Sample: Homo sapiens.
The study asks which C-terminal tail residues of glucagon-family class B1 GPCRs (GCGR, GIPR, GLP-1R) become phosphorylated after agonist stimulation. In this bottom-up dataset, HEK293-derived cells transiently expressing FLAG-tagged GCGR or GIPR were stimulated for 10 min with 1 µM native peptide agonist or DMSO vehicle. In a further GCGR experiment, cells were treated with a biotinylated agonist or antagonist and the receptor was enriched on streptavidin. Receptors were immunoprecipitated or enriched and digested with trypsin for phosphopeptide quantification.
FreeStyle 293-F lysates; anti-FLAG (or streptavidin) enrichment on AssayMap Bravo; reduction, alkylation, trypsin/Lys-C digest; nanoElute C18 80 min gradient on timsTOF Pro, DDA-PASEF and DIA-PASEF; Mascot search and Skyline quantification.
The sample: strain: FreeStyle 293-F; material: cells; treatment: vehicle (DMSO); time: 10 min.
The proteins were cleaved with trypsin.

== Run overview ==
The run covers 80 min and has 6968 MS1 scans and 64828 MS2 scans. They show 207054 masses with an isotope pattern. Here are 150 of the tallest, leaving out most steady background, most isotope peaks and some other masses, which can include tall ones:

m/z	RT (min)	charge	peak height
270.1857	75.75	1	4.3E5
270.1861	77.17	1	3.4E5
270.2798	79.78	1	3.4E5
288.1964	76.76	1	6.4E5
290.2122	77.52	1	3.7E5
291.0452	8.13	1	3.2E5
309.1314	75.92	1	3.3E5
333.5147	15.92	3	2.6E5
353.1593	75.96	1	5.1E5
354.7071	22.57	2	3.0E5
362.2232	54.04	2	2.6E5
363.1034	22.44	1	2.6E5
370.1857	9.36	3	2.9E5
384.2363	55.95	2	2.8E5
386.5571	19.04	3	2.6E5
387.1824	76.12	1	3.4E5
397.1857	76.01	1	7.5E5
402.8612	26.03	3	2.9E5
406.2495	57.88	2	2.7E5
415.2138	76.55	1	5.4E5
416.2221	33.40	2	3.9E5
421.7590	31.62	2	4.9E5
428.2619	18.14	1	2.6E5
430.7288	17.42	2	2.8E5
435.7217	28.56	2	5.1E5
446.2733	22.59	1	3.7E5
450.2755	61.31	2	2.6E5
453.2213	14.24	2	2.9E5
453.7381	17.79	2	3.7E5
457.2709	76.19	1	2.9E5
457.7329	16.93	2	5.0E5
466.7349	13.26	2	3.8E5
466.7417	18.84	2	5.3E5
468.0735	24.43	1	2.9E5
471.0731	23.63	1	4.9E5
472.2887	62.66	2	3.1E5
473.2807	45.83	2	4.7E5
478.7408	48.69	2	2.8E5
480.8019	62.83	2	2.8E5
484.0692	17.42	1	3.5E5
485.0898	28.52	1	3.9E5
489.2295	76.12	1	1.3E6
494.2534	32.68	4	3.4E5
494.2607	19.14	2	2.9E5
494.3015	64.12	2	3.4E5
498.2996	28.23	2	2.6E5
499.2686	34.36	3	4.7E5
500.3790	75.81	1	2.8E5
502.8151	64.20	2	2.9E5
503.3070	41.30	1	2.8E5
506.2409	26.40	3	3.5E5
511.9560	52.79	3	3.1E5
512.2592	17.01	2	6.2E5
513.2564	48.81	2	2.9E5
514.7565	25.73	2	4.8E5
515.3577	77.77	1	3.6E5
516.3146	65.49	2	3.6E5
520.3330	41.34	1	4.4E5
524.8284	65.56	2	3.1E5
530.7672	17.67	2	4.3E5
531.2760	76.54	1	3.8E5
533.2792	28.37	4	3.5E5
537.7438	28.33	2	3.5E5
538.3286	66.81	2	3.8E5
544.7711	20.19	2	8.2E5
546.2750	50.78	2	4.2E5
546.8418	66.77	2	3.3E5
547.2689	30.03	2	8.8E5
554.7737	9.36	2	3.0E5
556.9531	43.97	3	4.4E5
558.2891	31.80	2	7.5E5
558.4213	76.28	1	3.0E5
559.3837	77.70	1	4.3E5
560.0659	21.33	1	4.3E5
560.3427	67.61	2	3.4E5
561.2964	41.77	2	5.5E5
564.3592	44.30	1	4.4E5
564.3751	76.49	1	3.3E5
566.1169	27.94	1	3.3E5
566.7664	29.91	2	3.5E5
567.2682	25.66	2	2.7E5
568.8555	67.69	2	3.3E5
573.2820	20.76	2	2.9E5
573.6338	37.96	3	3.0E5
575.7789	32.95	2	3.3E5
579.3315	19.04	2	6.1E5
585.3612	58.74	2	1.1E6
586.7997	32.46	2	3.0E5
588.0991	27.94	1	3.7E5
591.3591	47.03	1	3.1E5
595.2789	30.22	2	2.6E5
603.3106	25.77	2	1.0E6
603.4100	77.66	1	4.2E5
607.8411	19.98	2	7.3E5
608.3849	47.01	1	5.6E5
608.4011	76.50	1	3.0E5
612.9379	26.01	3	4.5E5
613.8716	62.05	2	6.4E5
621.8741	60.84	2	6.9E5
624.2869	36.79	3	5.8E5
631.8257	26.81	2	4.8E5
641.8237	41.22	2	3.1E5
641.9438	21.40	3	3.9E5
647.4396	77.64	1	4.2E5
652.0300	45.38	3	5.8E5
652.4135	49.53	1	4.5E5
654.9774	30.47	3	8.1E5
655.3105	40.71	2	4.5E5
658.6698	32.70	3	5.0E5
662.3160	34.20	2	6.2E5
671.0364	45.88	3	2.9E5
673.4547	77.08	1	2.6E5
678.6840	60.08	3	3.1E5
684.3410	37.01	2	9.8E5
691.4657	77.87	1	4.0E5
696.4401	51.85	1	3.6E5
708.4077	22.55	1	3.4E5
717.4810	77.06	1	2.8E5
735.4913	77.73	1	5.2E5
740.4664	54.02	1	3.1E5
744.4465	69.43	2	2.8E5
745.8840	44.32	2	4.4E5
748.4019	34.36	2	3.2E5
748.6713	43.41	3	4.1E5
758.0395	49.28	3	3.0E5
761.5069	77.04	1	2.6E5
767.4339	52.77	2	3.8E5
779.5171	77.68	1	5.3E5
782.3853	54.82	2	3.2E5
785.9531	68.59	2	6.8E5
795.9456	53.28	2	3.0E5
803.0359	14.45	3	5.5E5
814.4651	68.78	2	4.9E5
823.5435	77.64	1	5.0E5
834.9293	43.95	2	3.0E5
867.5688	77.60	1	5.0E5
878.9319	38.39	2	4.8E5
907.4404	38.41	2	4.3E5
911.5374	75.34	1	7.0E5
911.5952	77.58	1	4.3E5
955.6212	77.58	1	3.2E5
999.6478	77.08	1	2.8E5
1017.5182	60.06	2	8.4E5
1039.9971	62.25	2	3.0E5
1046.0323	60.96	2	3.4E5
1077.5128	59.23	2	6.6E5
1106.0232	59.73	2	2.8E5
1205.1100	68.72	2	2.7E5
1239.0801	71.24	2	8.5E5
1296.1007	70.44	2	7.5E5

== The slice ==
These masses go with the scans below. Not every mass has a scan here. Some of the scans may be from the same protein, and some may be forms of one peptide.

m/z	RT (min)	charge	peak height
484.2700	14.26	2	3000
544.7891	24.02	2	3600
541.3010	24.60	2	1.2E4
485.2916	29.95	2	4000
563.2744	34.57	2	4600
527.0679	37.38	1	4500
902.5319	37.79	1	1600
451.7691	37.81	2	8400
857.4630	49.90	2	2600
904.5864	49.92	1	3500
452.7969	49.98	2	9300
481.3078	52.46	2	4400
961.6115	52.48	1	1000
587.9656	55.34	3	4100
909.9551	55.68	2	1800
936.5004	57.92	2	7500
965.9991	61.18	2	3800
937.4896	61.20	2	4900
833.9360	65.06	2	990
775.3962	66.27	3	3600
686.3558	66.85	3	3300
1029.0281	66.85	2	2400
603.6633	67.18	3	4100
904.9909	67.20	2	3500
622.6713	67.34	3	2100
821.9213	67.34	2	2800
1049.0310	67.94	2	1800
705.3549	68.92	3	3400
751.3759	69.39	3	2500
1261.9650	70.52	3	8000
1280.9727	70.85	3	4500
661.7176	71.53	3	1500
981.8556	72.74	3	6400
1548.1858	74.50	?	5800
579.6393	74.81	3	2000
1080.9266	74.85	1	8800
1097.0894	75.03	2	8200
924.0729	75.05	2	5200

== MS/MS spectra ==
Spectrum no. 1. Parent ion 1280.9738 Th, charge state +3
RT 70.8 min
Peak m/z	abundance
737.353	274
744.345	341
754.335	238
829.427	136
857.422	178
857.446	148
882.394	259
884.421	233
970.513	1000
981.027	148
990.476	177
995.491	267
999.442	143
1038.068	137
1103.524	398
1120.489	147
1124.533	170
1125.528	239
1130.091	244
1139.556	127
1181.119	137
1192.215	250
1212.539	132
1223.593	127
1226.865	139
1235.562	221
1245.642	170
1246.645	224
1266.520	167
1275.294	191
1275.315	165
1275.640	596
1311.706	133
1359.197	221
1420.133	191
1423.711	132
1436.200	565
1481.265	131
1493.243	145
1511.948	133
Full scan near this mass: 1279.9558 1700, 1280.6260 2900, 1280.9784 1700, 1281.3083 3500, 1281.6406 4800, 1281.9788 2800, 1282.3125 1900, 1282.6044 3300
Peak assignments: b6 at 744.345, y6 at 754.335, a7 at 829.427, b7 at 857.422, y7 at 882.394, b8 at 970.513, y8 at 995.491, y19(2+) at 1103.524, y9 at 1124.533, b20(2+) at 1130.091, y10 at 1223.593, p-17(3+) at 1275.294, b24(2+) at 1359.197, b25(2+) at 1423.711, y25(2+) at 1436.200
Best match: [+57.0215]-LSELEDLLPSRPEVPNIIGETEEVELQEFDSTR
Match probability: 0.35

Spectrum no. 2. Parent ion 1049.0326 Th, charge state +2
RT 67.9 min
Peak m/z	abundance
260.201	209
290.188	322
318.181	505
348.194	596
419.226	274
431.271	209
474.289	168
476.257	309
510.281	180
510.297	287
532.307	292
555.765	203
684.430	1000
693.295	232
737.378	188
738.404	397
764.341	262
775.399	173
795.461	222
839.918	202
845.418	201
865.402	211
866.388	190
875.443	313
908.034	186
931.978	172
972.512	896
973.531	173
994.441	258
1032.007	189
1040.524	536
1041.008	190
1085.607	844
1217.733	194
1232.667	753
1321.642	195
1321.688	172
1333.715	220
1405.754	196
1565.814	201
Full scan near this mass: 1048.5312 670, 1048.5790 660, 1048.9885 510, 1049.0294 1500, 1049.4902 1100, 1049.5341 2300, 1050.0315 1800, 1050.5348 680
Peak assignments: y2 at 260.201, b3 at 348.194, b4 at 419.226, y4 at 474.289, b5 at 476.257, y6 at 684.430, b7 at 693.295, b8 at 764.341, y7-17 at 795.461, y15(2+) at 839.918, b9 at 865.402, y16(2+) at 875.443, y17(2+) at 931.978, y8 at 972.512, b10-18 at 994.441, p-17(2+) at 1040.524, y9 at 1085.607, y10 at 1232.667, y11 at 1333.715
Best match: SFIAGGC[+57.0215]ATFLC[+57.0215]QPLDVLK
Match probability: 0.99

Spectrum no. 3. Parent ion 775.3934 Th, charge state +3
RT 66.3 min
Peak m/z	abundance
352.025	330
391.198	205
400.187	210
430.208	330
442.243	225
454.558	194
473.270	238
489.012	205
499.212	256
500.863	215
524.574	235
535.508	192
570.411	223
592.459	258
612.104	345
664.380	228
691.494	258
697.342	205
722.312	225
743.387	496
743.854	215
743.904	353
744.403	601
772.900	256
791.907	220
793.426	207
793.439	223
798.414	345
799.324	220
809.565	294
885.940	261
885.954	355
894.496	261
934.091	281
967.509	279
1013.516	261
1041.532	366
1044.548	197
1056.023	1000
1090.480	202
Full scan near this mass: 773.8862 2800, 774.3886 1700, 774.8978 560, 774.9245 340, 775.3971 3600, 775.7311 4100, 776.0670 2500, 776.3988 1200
Peak assignments: b4-18 at 430.208, b6-18 at 722.312, y13(2+) at 743.387, b14-18(2+) at 791.907, y9 at 1041.532, y18(2+) at 1056.023
Best match: [+57.0215]-GVSFYEVPPHLFAVADTVYR
Match probability: 0.40

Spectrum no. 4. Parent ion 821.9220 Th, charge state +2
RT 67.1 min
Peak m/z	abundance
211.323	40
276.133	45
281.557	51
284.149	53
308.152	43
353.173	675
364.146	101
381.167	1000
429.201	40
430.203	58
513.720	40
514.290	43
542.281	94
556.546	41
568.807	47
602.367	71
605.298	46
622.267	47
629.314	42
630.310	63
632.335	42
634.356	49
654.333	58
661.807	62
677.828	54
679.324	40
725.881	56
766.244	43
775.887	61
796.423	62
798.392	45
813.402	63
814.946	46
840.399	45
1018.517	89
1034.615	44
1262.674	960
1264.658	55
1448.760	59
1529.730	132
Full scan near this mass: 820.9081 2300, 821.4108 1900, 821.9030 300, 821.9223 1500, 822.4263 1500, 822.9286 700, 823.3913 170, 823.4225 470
Peak assignments: a2 at 353.173, b2 at 381.167, y6 at 602.367, p-17(2+) at 813.402, y12 at 1262.674, y13 at 1448.760
Best match: [+57.0215]-HWPTFISDIVGASR
Match probability: 0.20
Other possibilities: H[+57.0215]WPTFISDIVGASR, probability 0.15

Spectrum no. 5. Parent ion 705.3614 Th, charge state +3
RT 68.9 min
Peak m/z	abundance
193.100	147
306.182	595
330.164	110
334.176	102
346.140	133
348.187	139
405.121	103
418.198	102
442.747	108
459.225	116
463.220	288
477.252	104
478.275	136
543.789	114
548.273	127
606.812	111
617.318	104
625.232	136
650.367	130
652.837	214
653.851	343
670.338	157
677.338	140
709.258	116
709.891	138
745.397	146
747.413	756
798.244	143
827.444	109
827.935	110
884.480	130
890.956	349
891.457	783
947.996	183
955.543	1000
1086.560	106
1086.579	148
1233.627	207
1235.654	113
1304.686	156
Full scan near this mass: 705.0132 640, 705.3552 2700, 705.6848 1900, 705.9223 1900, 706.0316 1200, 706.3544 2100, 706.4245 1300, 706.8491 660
Peak assignments: a1 at 193.100, a2 at 306.182, int LES at 330.164, b2 at 334.176, y7(2+) at 442.747, b3 at 463.220, y9(2+) at 543.789, y10(2+) at 617.318, y5 at 650.367, y11(2+) at 652.837, y6 at 747.413, y7 at 884.480, y15(2+) at 890.956, y9 at 1086.560, y10 at 1233.627, y11 at 1304.686
Best match: [+57.0215]-YLESFLAFTTHPSQFLR
Match probability: 0.70

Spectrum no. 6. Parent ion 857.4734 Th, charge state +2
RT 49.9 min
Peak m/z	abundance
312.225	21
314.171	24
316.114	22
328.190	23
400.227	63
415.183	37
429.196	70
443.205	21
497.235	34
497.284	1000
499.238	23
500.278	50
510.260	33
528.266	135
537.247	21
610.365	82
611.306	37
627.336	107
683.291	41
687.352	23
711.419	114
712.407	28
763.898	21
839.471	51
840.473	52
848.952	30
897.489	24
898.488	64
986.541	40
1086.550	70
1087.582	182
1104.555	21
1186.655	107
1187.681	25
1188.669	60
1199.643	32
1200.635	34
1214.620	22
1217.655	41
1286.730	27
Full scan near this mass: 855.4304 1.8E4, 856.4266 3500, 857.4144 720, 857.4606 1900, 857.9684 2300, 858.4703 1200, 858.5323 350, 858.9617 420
Peak assignments: b3 at 314.171, int AED at 316.114, y3 at 400.227, int AEDV at 415.183, b4 at 429.196, y4 at 497.284, b5-18 at 510.260, b5 at 528.266, y5 at 610.365, b6 at 627.336, y6 at 711.419, y7 at 839.471, y7 M+1 at 840.473, p-17(2+) at 848.952, y8 at 986.541, b10-18 at 1086.550, y9 at 1087.582, b10 at 1104.555, y10 at 1186.655, b11-18 at 1199.643, b11 at 1217.655
Best match: LAEDVVTFQTLPPQR
Match probability: 0.90

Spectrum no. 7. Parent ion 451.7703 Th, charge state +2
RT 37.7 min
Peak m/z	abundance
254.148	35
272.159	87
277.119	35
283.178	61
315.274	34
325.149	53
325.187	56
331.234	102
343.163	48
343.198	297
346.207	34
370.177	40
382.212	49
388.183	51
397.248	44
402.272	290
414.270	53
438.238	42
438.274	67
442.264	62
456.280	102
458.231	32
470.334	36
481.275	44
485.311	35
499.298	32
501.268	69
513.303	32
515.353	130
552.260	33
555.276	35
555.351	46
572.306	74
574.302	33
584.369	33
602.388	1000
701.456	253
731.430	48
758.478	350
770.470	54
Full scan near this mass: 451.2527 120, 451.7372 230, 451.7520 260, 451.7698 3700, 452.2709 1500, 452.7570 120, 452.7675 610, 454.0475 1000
Peak assignments: y3 at 331.234, b4-18 at 370.177, b4 at 388.183, y4 at 402.272, b5 at 501.268, y5 at 515.353, b6-17 at 555.276, b6 at 572.306
Best match: TTANLAALK
Match probability: 0.90

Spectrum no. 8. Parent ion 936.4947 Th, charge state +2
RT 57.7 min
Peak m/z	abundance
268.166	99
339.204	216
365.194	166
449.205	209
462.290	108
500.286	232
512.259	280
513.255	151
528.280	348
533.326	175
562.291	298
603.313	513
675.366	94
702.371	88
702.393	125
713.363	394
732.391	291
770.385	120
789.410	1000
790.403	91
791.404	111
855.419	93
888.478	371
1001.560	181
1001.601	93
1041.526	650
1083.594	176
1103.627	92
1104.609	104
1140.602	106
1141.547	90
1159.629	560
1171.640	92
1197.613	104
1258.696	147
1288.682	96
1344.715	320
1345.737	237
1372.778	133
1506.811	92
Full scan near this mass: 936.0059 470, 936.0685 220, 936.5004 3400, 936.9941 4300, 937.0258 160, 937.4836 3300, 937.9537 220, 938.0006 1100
Peak assignments: b3 at 449.205, y10-18(2+) at 512.259, b4 at 562.291, b5 at 675.366, b6 at 732.391, y7 at 790.403, y10 at 1041.526, y11 at 1140.602, y12 at 1197.613
Best match: [+57.0215]-LYDILGVPPGASENELK
Match probability: 0.40

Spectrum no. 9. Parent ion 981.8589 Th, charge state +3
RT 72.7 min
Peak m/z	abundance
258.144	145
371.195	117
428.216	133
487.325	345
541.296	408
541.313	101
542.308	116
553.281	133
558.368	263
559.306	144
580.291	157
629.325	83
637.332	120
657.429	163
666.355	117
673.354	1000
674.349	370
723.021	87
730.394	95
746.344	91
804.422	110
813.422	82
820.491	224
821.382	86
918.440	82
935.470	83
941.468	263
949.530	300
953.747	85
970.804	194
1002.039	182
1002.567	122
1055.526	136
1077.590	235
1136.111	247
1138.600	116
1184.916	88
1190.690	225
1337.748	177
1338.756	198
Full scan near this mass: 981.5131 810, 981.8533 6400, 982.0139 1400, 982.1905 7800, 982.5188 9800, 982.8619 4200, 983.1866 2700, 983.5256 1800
Peak assignments: b2 at 258.144, b4-18 at 428.216, y4 at 487.325, b5-18 at 541.296, y5 at 558.368, b5 at 559.306, y6 at 657.429, int PVNNQI at 666.355, b6 at 673.354, y7 at 820.491, b9 at 941.468, y8 at 949.530, y17(2+) at 1002.039, y9 at 1077.590, y20(2+) at 1136.111, y10 at 1190.690, y11 at 1337.748, y11 M+1 at 1338.756
Best match: [+57.0215]-ISTSLNPGNPVNNQIFLQEYVANLLK
Match probability: 0.35

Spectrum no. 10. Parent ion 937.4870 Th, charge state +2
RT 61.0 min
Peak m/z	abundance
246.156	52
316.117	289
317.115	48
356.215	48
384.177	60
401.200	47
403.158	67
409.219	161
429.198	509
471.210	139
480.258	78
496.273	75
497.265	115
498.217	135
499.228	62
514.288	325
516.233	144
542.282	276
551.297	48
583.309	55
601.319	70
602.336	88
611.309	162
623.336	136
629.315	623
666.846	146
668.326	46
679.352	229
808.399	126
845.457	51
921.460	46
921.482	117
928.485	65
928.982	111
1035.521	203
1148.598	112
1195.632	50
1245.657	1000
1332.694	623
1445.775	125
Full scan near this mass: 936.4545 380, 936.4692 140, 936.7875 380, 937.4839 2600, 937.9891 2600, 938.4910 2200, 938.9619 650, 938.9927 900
Peak assignments: y2 at 246.156, b3 at 316.117, y3 at 409.219, b4 at 429.198, y4 at 480.258, a5 at 514.288, b5 at 542.282, y5 at 551.297, a6 at 601.319, b6-18 at 611.309, y11(2+) at 623.336, b6 at 629.315, y12(2+) at 666.846, y6 at 679.352, y7 at 808.399, y8 at 921.482, p-18(2+) at 928.485, p-17(2+) at 928.982, y9 at 1035.521, y10 at 1148.598, b11 at 1195.632, y11 at 1245.657, y12 at 1332.694, y13 at 1445.775
Best match: GEELLSPLNLEQAAYAR
Match probability: 0.99

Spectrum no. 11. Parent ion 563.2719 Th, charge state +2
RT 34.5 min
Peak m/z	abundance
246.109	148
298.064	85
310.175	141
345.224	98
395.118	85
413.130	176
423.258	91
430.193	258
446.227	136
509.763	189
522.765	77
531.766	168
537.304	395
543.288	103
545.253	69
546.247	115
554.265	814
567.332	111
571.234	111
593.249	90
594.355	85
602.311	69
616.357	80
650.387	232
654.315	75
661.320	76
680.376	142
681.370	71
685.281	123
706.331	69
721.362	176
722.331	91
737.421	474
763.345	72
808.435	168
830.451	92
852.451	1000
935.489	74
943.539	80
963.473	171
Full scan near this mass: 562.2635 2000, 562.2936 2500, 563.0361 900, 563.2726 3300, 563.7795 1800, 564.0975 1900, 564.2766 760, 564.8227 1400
Peak assignments: a2 at 246.109, y2 at 310.175, y3 at 423.258, int DSIN at 430.193, y4 at 537.304, p-18(2+) at 554.265, b5-18 at 571.234, y5 at 650.387, b6-18 at 685.281, y6 at 737.421, y7 at 852.451, y8-18 at 935.489
Best match: [+57.0215]-DTDSINLYK
Match probability: 0.70

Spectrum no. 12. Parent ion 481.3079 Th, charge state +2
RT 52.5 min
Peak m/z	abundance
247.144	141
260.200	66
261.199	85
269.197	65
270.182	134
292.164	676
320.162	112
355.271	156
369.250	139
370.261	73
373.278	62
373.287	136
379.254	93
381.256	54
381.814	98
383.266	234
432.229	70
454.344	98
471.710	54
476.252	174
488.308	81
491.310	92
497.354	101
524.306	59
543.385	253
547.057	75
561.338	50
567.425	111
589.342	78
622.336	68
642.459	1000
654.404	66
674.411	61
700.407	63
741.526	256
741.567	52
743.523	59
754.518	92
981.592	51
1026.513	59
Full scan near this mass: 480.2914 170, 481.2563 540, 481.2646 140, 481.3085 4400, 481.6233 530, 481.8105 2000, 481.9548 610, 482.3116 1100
Peak assignments: y2 at 260.200, int VGL at 270.182, a2 at 292.164, b2 at 320.162, y3-18 at 355.271, int VVGL at 369.250, y3 at 373.278, int VGLI at 383.266, b4 at 476.252, y5 at 543.385, a5 at 561.338, b5 at 589.342, y6 at 642.459, y7 at 741.526
Best match: [+57.0215]-YVVGLIIK
Match probability: 0.90

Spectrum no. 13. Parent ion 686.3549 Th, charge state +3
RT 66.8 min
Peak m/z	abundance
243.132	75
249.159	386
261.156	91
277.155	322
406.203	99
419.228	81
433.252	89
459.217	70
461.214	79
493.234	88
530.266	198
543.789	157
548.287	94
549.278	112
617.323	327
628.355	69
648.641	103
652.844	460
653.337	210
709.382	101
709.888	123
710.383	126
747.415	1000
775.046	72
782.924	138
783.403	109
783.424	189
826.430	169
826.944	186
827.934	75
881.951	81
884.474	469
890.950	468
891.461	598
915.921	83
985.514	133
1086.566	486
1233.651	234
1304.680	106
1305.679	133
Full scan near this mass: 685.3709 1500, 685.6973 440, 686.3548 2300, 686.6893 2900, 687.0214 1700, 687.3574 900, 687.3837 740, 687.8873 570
Peak assignments: a2 at 249.159, b2 at 277.155, b3 at 406.203, int SFLA at 419.228, b4 at 493.234, y9(2+) at 543.789, y10(2+) at 617.323, y11(2+) at 652.844, y12(2+) at 709.382, y12(2+) M+1 at 709.888, y12(2+) M+2 at 710.383, y6 at 747.415, y13(2+) at 782.924, y13(2+) M+1 at 783.424, y14(2+) at 826.430, y15-18(2+) at 881.951, y7 at 884.474, y15(2+) at 890.950, y8 at 985.514, y9 at 1086.566, y10 at 1233.651, y11 at 1304.680, y11 M+1 at 1305.679
Best match: YLESFLAFTTHPSQFLR
Match probability: 0.99

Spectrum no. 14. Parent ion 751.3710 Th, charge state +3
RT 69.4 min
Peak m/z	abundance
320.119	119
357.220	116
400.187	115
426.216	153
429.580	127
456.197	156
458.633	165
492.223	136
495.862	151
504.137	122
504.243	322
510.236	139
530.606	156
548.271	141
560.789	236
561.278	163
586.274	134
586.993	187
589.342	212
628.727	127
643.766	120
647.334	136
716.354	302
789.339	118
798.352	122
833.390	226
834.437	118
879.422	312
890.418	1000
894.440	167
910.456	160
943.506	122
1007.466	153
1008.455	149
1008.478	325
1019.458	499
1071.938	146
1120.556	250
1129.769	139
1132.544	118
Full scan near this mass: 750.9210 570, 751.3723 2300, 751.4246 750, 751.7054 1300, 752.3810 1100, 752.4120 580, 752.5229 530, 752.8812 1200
Peak assignments: b3 at 456.197, b7(2+) at 504.243, y9(2+) at 510.236, b8(2+) at 560.789, int HIFY at 561.278, y5 at 647.334, b5 at 716.354, y7 at 833.390, b6 at 879.422, y8 at 890.418, b7 at 1007.466, y9 at 1019.458, b8 at 1120.556, y10 at 1132.544
Best match: [+57.0215]-NFHIFYQLLEGGEEETLR
Match probability: 0.35
Other possibilities: NFH[+57.0215]IFYQLLEGGEEETLR, probability 0.30

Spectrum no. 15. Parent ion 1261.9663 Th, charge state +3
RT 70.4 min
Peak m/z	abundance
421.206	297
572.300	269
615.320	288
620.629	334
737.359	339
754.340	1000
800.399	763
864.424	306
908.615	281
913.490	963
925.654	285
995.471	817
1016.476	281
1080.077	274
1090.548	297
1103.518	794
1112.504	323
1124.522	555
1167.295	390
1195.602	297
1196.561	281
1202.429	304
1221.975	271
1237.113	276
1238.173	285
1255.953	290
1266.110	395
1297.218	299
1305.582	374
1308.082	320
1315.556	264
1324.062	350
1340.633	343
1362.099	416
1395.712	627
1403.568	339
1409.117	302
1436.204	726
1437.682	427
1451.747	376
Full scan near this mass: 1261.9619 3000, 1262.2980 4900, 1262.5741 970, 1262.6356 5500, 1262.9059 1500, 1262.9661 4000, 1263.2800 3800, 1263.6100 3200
Peak assignments: b5 at 572.300, y6 at 754.340, b7 at 800.399, b8 at 913.490, y8 at 995.471, y19(2+) at 1103.518, y9 at 1124.522, p-18(3+) at 1255.953, y22(2+) at 1266.110, y25(2+) at 1436.204, b26(2+) at 1451.747
Best match: LSELEDLLPSRPEVPNIIGETEEVELQEFDSTR
Match probability: 0.90

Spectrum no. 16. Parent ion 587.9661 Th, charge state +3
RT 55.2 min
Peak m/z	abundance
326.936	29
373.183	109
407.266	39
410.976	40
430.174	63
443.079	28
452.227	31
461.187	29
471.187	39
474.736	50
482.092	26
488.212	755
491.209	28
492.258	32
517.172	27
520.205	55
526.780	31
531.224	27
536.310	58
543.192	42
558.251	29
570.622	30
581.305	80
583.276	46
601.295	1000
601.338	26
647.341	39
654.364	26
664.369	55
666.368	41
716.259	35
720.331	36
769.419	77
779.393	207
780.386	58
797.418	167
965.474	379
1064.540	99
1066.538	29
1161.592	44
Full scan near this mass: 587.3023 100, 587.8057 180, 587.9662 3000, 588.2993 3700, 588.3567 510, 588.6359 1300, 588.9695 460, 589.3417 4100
Peak assignments: b3 at 373.183, y3 at 407.266, int WDQ at 430.174, b4-17 at 471.187, b4 at 488.212, b8(2+) at 492.258, int DQEF at 520.205, y4 at 536.310, y9(2+) at 581.305, b5-18 at 583.276, b5 at 601.295, y5-17 at 647.341, y5 at 664.369, a7 at 769.419, y6 at 779.393, b7-17 at 780.386, b7 at 797.418, y7 at 965.474, y8 at 1064.540, y9 at 1161.592
Best match: RTDDIPVWDQEFLK
Match probability: 0.99

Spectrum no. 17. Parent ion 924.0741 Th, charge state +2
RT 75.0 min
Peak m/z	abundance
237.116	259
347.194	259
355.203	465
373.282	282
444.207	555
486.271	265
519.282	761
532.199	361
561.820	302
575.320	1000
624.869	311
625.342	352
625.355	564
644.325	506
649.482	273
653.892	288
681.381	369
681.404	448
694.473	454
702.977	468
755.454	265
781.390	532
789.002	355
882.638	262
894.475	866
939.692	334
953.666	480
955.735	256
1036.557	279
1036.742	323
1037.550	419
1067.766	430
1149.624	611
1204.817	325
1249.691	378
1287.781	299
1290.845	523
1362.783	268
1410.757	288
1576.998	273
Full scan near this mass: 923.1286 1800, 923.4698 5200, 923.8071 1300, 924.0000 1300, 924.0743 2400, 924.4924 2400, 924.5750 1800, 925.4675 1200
Peak assignments: y3 at 373.282, b4 at 444.207, b11(2+) at 575.320, b6 at 644.325, b13(2+) at 681.404, b7 at 781.390, y8 at 882.638, b8 at 894.475, y9 at 953.666, b10 at 1036.557, b11 at 1149.624, y12 at 1290.845
Best match: [+57.0215]-LTGDLSHLAAIVILLLK
Match probability: 0.70

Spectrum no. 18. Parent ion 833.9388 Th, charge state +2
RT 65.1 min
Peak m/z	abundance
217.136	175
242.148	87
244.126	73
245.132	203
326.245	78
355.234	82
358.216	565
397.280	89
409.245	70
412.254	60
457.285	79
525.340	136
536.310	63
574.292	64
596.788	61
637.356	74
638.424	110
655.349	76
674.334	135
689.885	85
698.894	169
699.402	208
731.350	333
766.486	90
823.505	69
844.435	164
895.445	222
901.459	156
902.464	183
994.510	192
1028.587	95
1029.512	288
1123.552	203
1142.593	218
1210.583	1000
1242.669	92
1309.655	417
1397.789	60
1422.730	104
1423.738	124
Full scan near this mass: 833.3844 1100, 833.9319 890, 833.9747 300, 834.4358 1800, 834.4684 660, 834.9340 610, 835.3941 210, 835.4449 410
Peak assignments: a2 at 217.136, b2 at 245.132, int LLV at 326.245, b3 at 358.216, b4 at 457.285, y4 at 536.310, y10-18(2+) at 596.788, y5 at 637.356, b6-18 at 655.349, y7 at 895.445, y8 at 994.510, y9 at 1123.552, y10 at 1210.583, y11 at 1309.655, y12 at 1422.730, y12 M+1 at 1423.738
Best match: MLLVSEVEETEIFK
Match probability: 0.99

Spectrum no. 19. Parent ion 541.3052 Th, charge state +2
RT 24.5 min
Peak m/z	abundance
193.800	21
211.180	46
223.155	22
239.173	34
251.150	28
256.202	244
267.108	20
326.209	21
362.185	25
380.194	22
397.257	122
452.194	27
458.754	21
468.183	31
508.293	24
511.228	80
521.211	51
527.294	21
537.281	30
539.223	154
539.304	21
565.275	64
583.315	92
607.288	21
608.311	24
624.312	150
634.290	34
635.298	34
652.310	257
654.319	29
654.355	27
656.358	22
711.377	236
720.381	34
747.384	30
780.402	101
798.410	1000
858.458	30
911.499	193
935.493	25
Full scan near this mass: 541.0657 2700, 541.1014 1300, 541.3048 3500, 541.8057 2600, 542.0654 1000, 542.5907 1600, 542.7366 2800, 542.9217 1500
Peak assignments: int HI-28 at 223.155, int HI at 251.150, a2 at 256.202, y3 at 397.257, y7-18 at 780.402, y7 at 798.410, y8 at 911.499, b8 at 935.493
Best match: [+57.0215]-LLQADSHIK
Match probability: 0.85

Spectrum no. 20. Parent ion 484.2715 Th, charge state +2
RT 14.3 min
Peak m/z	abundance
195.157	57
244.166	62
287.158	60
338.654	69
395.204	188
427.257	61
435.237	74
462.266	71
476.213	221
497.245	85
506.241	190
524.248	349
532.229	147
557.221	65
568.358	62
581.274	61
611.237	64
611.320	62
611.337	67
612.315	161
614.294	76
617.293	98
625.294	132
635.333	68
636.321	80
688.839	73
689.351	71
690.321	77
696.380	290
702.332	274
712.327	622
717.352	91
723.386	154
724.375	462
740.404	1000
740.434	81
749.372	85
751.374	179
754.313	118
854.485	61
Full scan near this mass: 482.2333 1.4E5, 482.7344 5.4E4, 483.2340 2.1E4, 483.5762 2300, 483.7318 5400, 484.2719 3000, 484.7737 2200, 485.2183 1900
Peak assignments: y2 at 244.166, y5 at 568.358, b6-18 at 635.333, b6-17 at 636.321, a7 at 696.380, y7-17 at 723.386, b7 at 724.375, y7 at 740.404
Best match: [+57.0215]-GLGDRPAPK
Match probability: 0.35

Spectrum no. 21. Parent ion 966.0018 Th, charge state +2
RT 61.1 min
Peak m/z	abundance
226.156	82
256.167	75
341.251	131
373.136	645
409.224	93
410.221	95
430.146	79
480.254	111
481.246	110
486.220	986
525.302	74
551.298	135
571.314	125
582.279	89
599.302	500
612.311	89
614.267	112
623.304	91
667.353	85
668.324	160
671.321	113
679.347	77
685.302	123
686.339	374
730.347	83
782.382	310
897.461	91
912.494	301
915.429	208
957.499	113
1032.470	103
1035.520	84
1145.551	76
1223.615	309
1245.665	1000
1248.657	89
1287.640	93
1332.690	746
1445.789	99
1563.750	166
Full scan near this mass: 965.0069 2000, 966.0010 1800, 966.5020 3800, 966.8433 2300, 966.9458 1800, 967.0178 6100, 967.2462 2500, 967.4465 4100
Against scan 10, this peptide measures about 57.03 Da heavier. The peaks in common include that scan's y3, y4, y5, y6, y9, y11, y12 and y13. Shifted by that mass: scan 10's b4 to 486.220, b5 to 599.302, b6 to 686.339.
Peak assignments: b3 at 373.136, y3 at 409.224, y4 at 480.254, b4 at 486.220, y5 at 551.298, b5 at 599.302, b6-18 at 668.324, y6 at 679.347, b6 at 686.339, p-17(2+) at 957.499, y9 at 1035.520, y11 at 1245.665, y12 at 1332.690, y13 at 1445.789
Best match: [+57.0215]-GEELLSPLNLEQAAYAR
Match probability: 0.75

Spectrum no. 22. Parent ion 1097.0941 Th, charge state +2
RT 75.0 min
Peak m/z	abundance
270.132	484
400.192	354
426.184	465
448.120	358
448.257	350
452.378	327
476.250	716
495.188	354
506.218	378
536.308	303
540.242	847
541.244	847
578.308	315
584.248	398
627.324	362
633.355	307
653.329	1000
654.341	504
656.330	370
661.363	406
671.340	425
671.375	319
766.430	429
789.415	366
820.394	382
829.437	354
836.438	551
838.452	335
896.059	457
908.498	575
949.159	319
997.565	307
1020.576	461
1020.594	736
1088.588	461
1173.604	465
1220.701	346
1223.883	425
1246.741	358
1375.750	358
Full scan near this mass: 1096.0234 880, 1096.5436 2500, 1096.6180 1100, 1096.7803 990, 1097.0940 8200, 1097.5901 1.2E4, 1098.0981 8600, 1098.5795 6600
Peak assignments: b5-18 at 540.242, y5-18 at 633.355, b6-18 at 653.329, b6 at 671.340, y7 at 836.438, y9 at 1020.576, p-17(2+) at 1088.588, b10 at 1173.604, y11 at 1246.741
Best match: [+57.0215]-VDQGTLFELILAANYLDIK
Match probability: 0.35

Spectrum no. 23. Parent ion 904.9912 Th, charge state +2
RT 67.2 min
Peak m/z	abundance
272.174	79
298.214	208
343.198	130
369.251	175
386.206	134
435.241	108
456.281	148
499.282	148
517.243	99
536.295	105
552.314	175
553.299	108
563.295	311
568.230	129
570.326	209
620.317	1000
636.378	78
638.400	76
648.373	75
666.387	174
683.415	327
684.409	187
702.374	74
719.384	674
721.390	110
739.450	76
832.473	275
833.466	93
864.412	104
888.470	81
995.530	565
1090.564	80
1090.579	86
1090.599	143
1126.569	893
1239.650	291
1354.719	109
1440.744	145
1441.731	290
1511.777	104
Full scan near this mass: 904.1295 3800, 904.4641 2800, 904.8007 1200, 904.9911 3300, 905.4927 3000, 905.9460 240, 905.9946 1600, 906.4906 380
Peak assignments: y2 at 272.174, b3 at 298.214, b4 at 369.251, int IASN at 386.206, y3 at 435.241, b5 at 456.281, b6-18 at 552.314, b6-17 at 553.299, y4 at 563.295, b6 at 570.326, y5 at 620.317, b7-17 at 666.387, b7 at 683.415, y6 at 719.384, y7 at 832.473, y8 at 995.530, b10 at 1090.599, y9 at 1126.569, y10 at 1239.650, y12 at 1440.744, y13 at 1511.777
Best match: AIIASNIMYIVGQYPR
Match probability: 0.99

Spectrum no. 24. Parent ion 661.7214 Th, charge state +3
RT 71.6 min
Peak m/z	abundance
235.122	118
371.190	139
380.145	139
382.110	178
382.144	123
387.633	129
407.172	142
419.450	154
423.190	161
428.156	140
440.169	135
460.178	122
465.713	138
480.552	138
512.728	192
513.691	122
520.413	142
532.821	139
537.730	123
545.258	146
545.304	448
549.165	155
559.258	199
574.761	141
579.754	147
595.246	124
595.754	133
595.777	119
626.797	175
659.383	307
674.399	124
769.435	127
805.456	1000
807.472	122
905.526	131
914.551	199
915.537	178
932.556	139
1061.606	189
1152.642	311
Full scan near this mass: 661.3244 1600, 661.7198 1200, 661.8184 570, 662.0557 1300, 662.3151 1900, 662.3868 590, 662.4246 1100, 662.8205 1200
Peak assignments: int LEQ at 371.190, y4 at 545.304, y11-17(2+) at 674.399, y6 at 805.456, b8-18 at 914.551, b8 at 932.556, b9-18 at 1061.606, y9 at 1152.642
Best match: [+57.0215]-LIPHTVLTFVFLEQLR
Match probability: 0.25
Other possibilities: LIPH[+57.0215]TVLTFVFLEQLR, probability 0.10

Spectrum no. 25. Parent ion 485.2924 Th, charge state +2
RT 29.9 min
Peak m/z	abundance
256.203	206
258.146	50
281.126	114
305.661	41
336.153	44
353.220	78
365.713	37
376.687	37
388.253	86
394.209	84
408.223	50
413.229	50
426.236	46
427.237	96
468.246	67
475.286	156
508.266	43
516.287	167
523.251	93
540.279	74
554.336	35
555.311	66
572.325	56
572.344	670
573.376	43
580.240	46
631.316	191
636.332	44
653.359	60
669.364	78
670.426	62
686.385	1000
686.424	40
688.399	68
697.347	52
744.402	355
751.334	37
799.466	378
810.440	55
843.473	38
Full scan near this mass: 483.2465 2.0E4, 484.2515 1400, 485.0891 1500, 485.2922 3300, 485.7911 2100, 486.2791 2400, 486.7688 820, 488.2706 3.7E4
Peak assignments: a2 at 256.203, y2-17 at 258.146, y3 at 388.253, int PSLQ at 426.236, y4 at 475.286, y5-18 at 554.336, y5-17 at 555.311, y5 at 572.344, y6-17 at 669.364, y6 at 686.385, y7 at 799.466
Best match: [+57.0215]-LLNPSLQK
Match probability: 0.90

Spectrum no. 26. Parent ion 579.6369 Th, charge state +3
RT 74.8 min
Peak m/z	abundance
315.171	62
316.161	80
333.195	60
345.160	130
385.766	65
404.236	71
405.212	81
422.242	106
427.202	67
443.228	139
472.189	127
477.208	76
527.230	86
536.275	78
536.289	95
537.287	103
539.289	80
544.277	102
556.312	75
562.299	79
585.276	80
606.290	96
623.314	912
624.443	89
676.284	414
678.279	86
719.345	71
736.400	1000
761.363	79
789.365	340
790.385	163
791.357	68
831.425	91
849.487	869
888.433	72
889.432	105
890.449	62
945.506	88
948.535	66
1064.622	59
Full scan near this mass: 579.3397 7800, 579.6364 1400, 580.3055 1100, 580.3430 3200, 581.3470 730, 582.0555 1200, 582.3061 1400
Peak assignments: b3 at 345.160, y3-17 at 405.212, y3 at 422.242, int ISNQ at 443.228, int SNQF at 477.208, y4 at 536.289, y5-17 at 606.290, y5 at 623.314, b6 at 676.284, y6 at 736.400, b7 at 789.365, y7 at 849.487, b8 at 888.433, y8 at 948.535
Best match: C[+57.0215]ALMEALVLISNQFK
Match probability: 0.90

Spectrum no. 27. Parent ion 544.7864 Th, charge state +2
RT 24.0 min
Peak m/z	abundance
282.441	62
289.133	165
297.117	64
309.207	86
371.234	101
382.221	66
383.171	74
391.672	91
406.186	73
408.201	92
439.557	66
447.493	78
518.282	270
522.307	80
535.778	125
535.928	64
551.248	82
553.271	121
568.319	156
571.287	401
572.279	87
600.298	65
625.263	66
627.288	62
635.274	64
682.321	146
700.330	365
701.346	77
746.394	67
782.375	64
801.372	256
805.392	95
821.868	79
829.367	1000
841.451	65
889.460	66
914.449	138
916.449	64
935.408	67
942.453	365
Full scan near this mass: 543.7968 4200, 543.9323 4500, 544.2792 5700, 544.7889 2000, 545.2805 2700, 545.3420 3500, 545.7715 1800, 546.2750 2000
Peak assignments: y3-18 at 371.234, b6-18(2+) at 406.186, y4 at 518.282, p-18(2+) at 535.778, b4-18 at 553.271, b4 at 571.287, b5-18 at 682.321, b5 at 700.330, y6 at 746.394, a6 at 801.372, b6 at 829.367, b7 at 942.453
Best match: [+57.0215]-ERLDEELK
Match probability: 0.55
Other possibilities: E[+57.0215]RLDEELK, probability 0.10

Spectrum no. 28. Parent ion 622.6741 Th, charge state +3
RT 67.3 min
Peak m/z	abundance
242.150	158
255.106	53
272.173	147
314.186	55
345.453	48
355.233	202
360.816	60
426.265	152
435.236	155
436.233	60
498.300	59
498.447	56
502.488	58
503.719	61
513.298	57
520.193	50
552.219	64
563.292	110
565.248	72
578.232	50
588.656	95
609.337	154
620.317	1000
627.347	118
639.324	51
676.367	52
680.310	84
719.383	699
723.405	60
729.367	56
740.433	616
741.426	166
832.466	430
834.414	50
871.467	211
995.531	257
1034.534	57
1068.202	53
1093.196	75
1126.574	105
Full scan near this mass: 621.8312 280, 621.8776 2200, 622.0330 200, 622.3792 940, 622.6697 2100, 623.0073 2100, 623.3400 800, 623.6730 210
Compared with scan 23, the neutral mass is about 57.03 Da heavier. Recurring here: that scan's y2, y3, y4, y5, y6, y7, y8 and y9. Shifted by that mass: that scan's b6 to 627.347, b7 to 740.433.
Peak assignments: b2 at 242.150, y2 at 272.173, b3 at 355.233, b4 at 426.265, y3 at 435.236, b5 at 513.298, y4 at 563.292, b6-18 at 609.337, y5 at 620.317, b6 at 627.347, y6 at 719.383, b7-17 at 723.405, b7 at 740.433, y7 at 832.466, b8 at 871.467, y8 at 995.531, b9 at 1034.534, y9 at 1126.574
Best match: [+57.0215]-AIIASNIMYIVGQYPR
Match probability: 0.70

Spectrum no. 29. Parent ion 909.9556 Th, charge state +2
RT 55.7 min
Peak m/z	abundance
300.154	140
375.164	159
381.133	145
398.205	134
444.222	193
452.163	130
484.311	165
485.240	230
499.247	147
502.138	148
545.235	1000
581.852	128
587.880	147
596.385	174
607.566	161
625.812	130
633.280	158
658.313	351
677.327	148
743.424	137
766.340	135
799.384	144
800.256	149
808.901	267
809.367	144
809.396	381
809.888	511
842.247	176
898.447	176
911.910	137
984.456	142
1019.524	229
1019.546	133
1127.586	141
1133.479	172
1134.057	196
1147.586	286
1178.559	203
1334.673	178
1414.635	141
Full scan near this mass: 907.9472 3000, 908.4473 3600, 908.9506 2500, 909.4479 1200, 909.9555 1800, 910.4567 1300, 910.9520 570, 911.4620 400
Peak assignments: none made
Best match: not identified

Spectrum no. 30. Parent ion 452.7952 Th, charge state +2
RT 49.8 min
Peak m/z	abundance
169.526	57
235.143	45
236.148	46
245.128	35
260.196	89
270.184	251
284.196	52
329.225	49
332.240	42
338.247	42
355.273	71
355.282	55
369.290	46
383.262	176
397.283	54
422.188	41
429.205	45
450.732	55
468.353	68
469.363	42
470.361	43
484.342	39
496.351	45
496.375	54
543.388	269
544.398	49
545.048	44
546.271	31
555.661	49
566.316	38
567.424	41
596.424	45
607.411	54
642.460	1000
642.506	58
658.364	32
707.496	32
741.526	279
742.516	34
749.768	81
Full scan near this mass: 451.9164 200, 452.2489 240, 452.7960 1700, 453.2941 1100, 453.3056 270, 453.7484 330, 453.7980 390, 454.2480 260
Relative to scan 12, the neutral mass is about 57.03 Da lighter. The peaks in common include that scan's y2, y5, y6 and y7.
Peak assignments: a2 at 235.143, b2-18 at 245.128, y2 at 260.196, int GLI at 284.196, y3-18 at 355.273, int GLII at 397.283, y4-18 at 468.353, y5 at 543.388, y6 at 642.460, y7 at 741.526
Best match: YVVGLIIK
Match probability: 0.95

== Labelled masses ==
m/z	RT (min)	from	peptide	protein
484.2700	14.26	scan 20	[+57.0215]-GLGDRPAPK (only a guess)	ATAD3A (or a close relative), if the peptide is right
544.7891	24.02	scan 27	[+57.0215]-ERLDEELK (uncertain)	PAM16 (or a close relative), if the peptide is right
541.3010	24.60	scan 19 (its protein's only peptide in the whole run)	[+57.0215]-LLQADSHIK	HERC6 (rests on one peptide)
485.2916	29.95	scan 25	[+57.0215]-LLNPSLQK	XPO5
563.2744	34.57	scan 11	[+57.0215]-DTDSINLYK (uncertain)	XPO1, if the peptide is right
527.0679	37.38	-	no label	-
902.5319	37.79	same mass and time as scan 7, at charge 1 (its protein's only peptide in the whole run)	TTANLAALK	YTHDC2 (rests on one peptide)
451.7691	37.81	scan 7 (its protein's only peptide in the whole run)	TTANLAALK	YTHDC2 (rests on one peptide)
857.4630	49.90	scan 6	LAEDVVTFQTLPPQR	XPO5
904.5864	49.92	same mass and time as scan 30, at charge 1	YVVGLIIK	XPO1
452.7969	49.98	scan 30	YVVGLIIK	XPO1
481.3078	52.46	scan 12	[+57.0215]-YVVGLIIK	XPO1
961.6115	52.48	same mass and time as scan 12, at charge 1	[+57.0215]-YVVGLIIK	XPO1
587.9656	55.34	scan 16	RTDDIPVWDQEFLK	SKP1
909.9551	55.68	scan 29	no label	-
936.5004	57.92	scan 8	[+57.0215]-LYDILGVPPGASENELK (only a guess)	DNAJA2, if the peptide is right
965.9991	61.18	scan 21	[+57.0215]-GEELLSPLNLEQAAYAR (uncertain)	MYO1C, if the peptide is right
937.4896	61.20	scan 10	GEELLSPLNLEQAAYAR	MYO1C
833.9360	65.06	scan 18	MLLVSEVEETEIFK	XPO1
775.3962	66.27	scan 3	[+57.0215]-GVSFYEVPPHLFAVADTVYR (only a guess)	MYO1C, if the peptide is right
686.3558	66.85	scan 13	YLESFLAFTTHPSQFLR	XPO5
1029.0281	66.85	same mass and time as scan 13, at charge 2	YLESFLAFTTHPSQFLR	XPO5
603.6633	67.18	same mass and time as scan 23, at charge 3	AIIASNIMYIVGQYPR	XPO1
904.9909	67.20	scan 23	AIIASNIMYIVGQYPR	XPO1
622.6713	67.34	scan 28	[+57.0215]-AIIASNIMYIVGQYPR (uncertain)	XPO1, if the peptide is right
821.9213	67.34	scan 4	[+57.0215]-HWPTFISDIVGASR (only a guess)	XPO1, if the peptide is right
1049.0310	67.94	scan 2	SFIAGGC[+57.0215]ATFLC[+57.0215]QPLDVLK	SLC25A10
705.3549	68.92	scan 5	[+57.0215]-YLESFLAFTTHPSQFLR (uncertain)	XPO5, if the peptide is right
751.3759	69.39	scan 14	[+57.0215]-NFHIFYQLLEGGEEETLR (only a guess)	MYO1C, if the peptide is right
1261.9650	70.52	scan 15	LSELEDLLPSRPEVPNIIGETEEVELQEFDSTR	DNAJA2
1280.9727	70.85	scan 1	[+57.0215]-LSELEDLLPSRPEVPNIIGETEEVELQEFDSTR (only a guess)	DNAJA2, if the peptide is right
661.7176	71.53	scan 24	[+57.0215]-LIPHTVLTFVFLEQLR (only a guess)	SLC25A10, if the peptide is right
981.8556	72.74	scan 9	[+57.0215]-ISTSLNPGNPVNNQIFLQEYVANLLK (only a guess)	XPO1, if the peptide is right
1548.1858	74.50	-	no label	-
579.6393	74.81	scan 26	C[+57.0215]ALMEALVLISNQFK	XPO5
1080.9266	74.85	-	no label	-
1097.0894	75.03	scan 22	[+57.0215]-VDQGTLFELILAANYLDIK (only a guess)	SKP1, if the peptide is right
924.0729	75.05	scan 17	[+57.0215]-LTGDLSHLAAIVILLLK (uncertain)	KDELR2, if the peptide is right

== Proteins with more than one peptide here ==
- Scans 6, 13, 25 and 26: 4 peptides of Exportin-5 (XPO5, Q9HAV4). These scans cover residues 160-174, 352-368, 646-660 and 1133-1140 of its 1204 residues. Scan 5 may belong here too.
- Scans 12, 18, 23 and 30: 3 peptides of Exportin-1 (XPO1, O14980). These scans cover residues 105-112, 354-367 and 538-553 of its 1071 residues. Scans 4, 9, 11 and 28 may belong here too.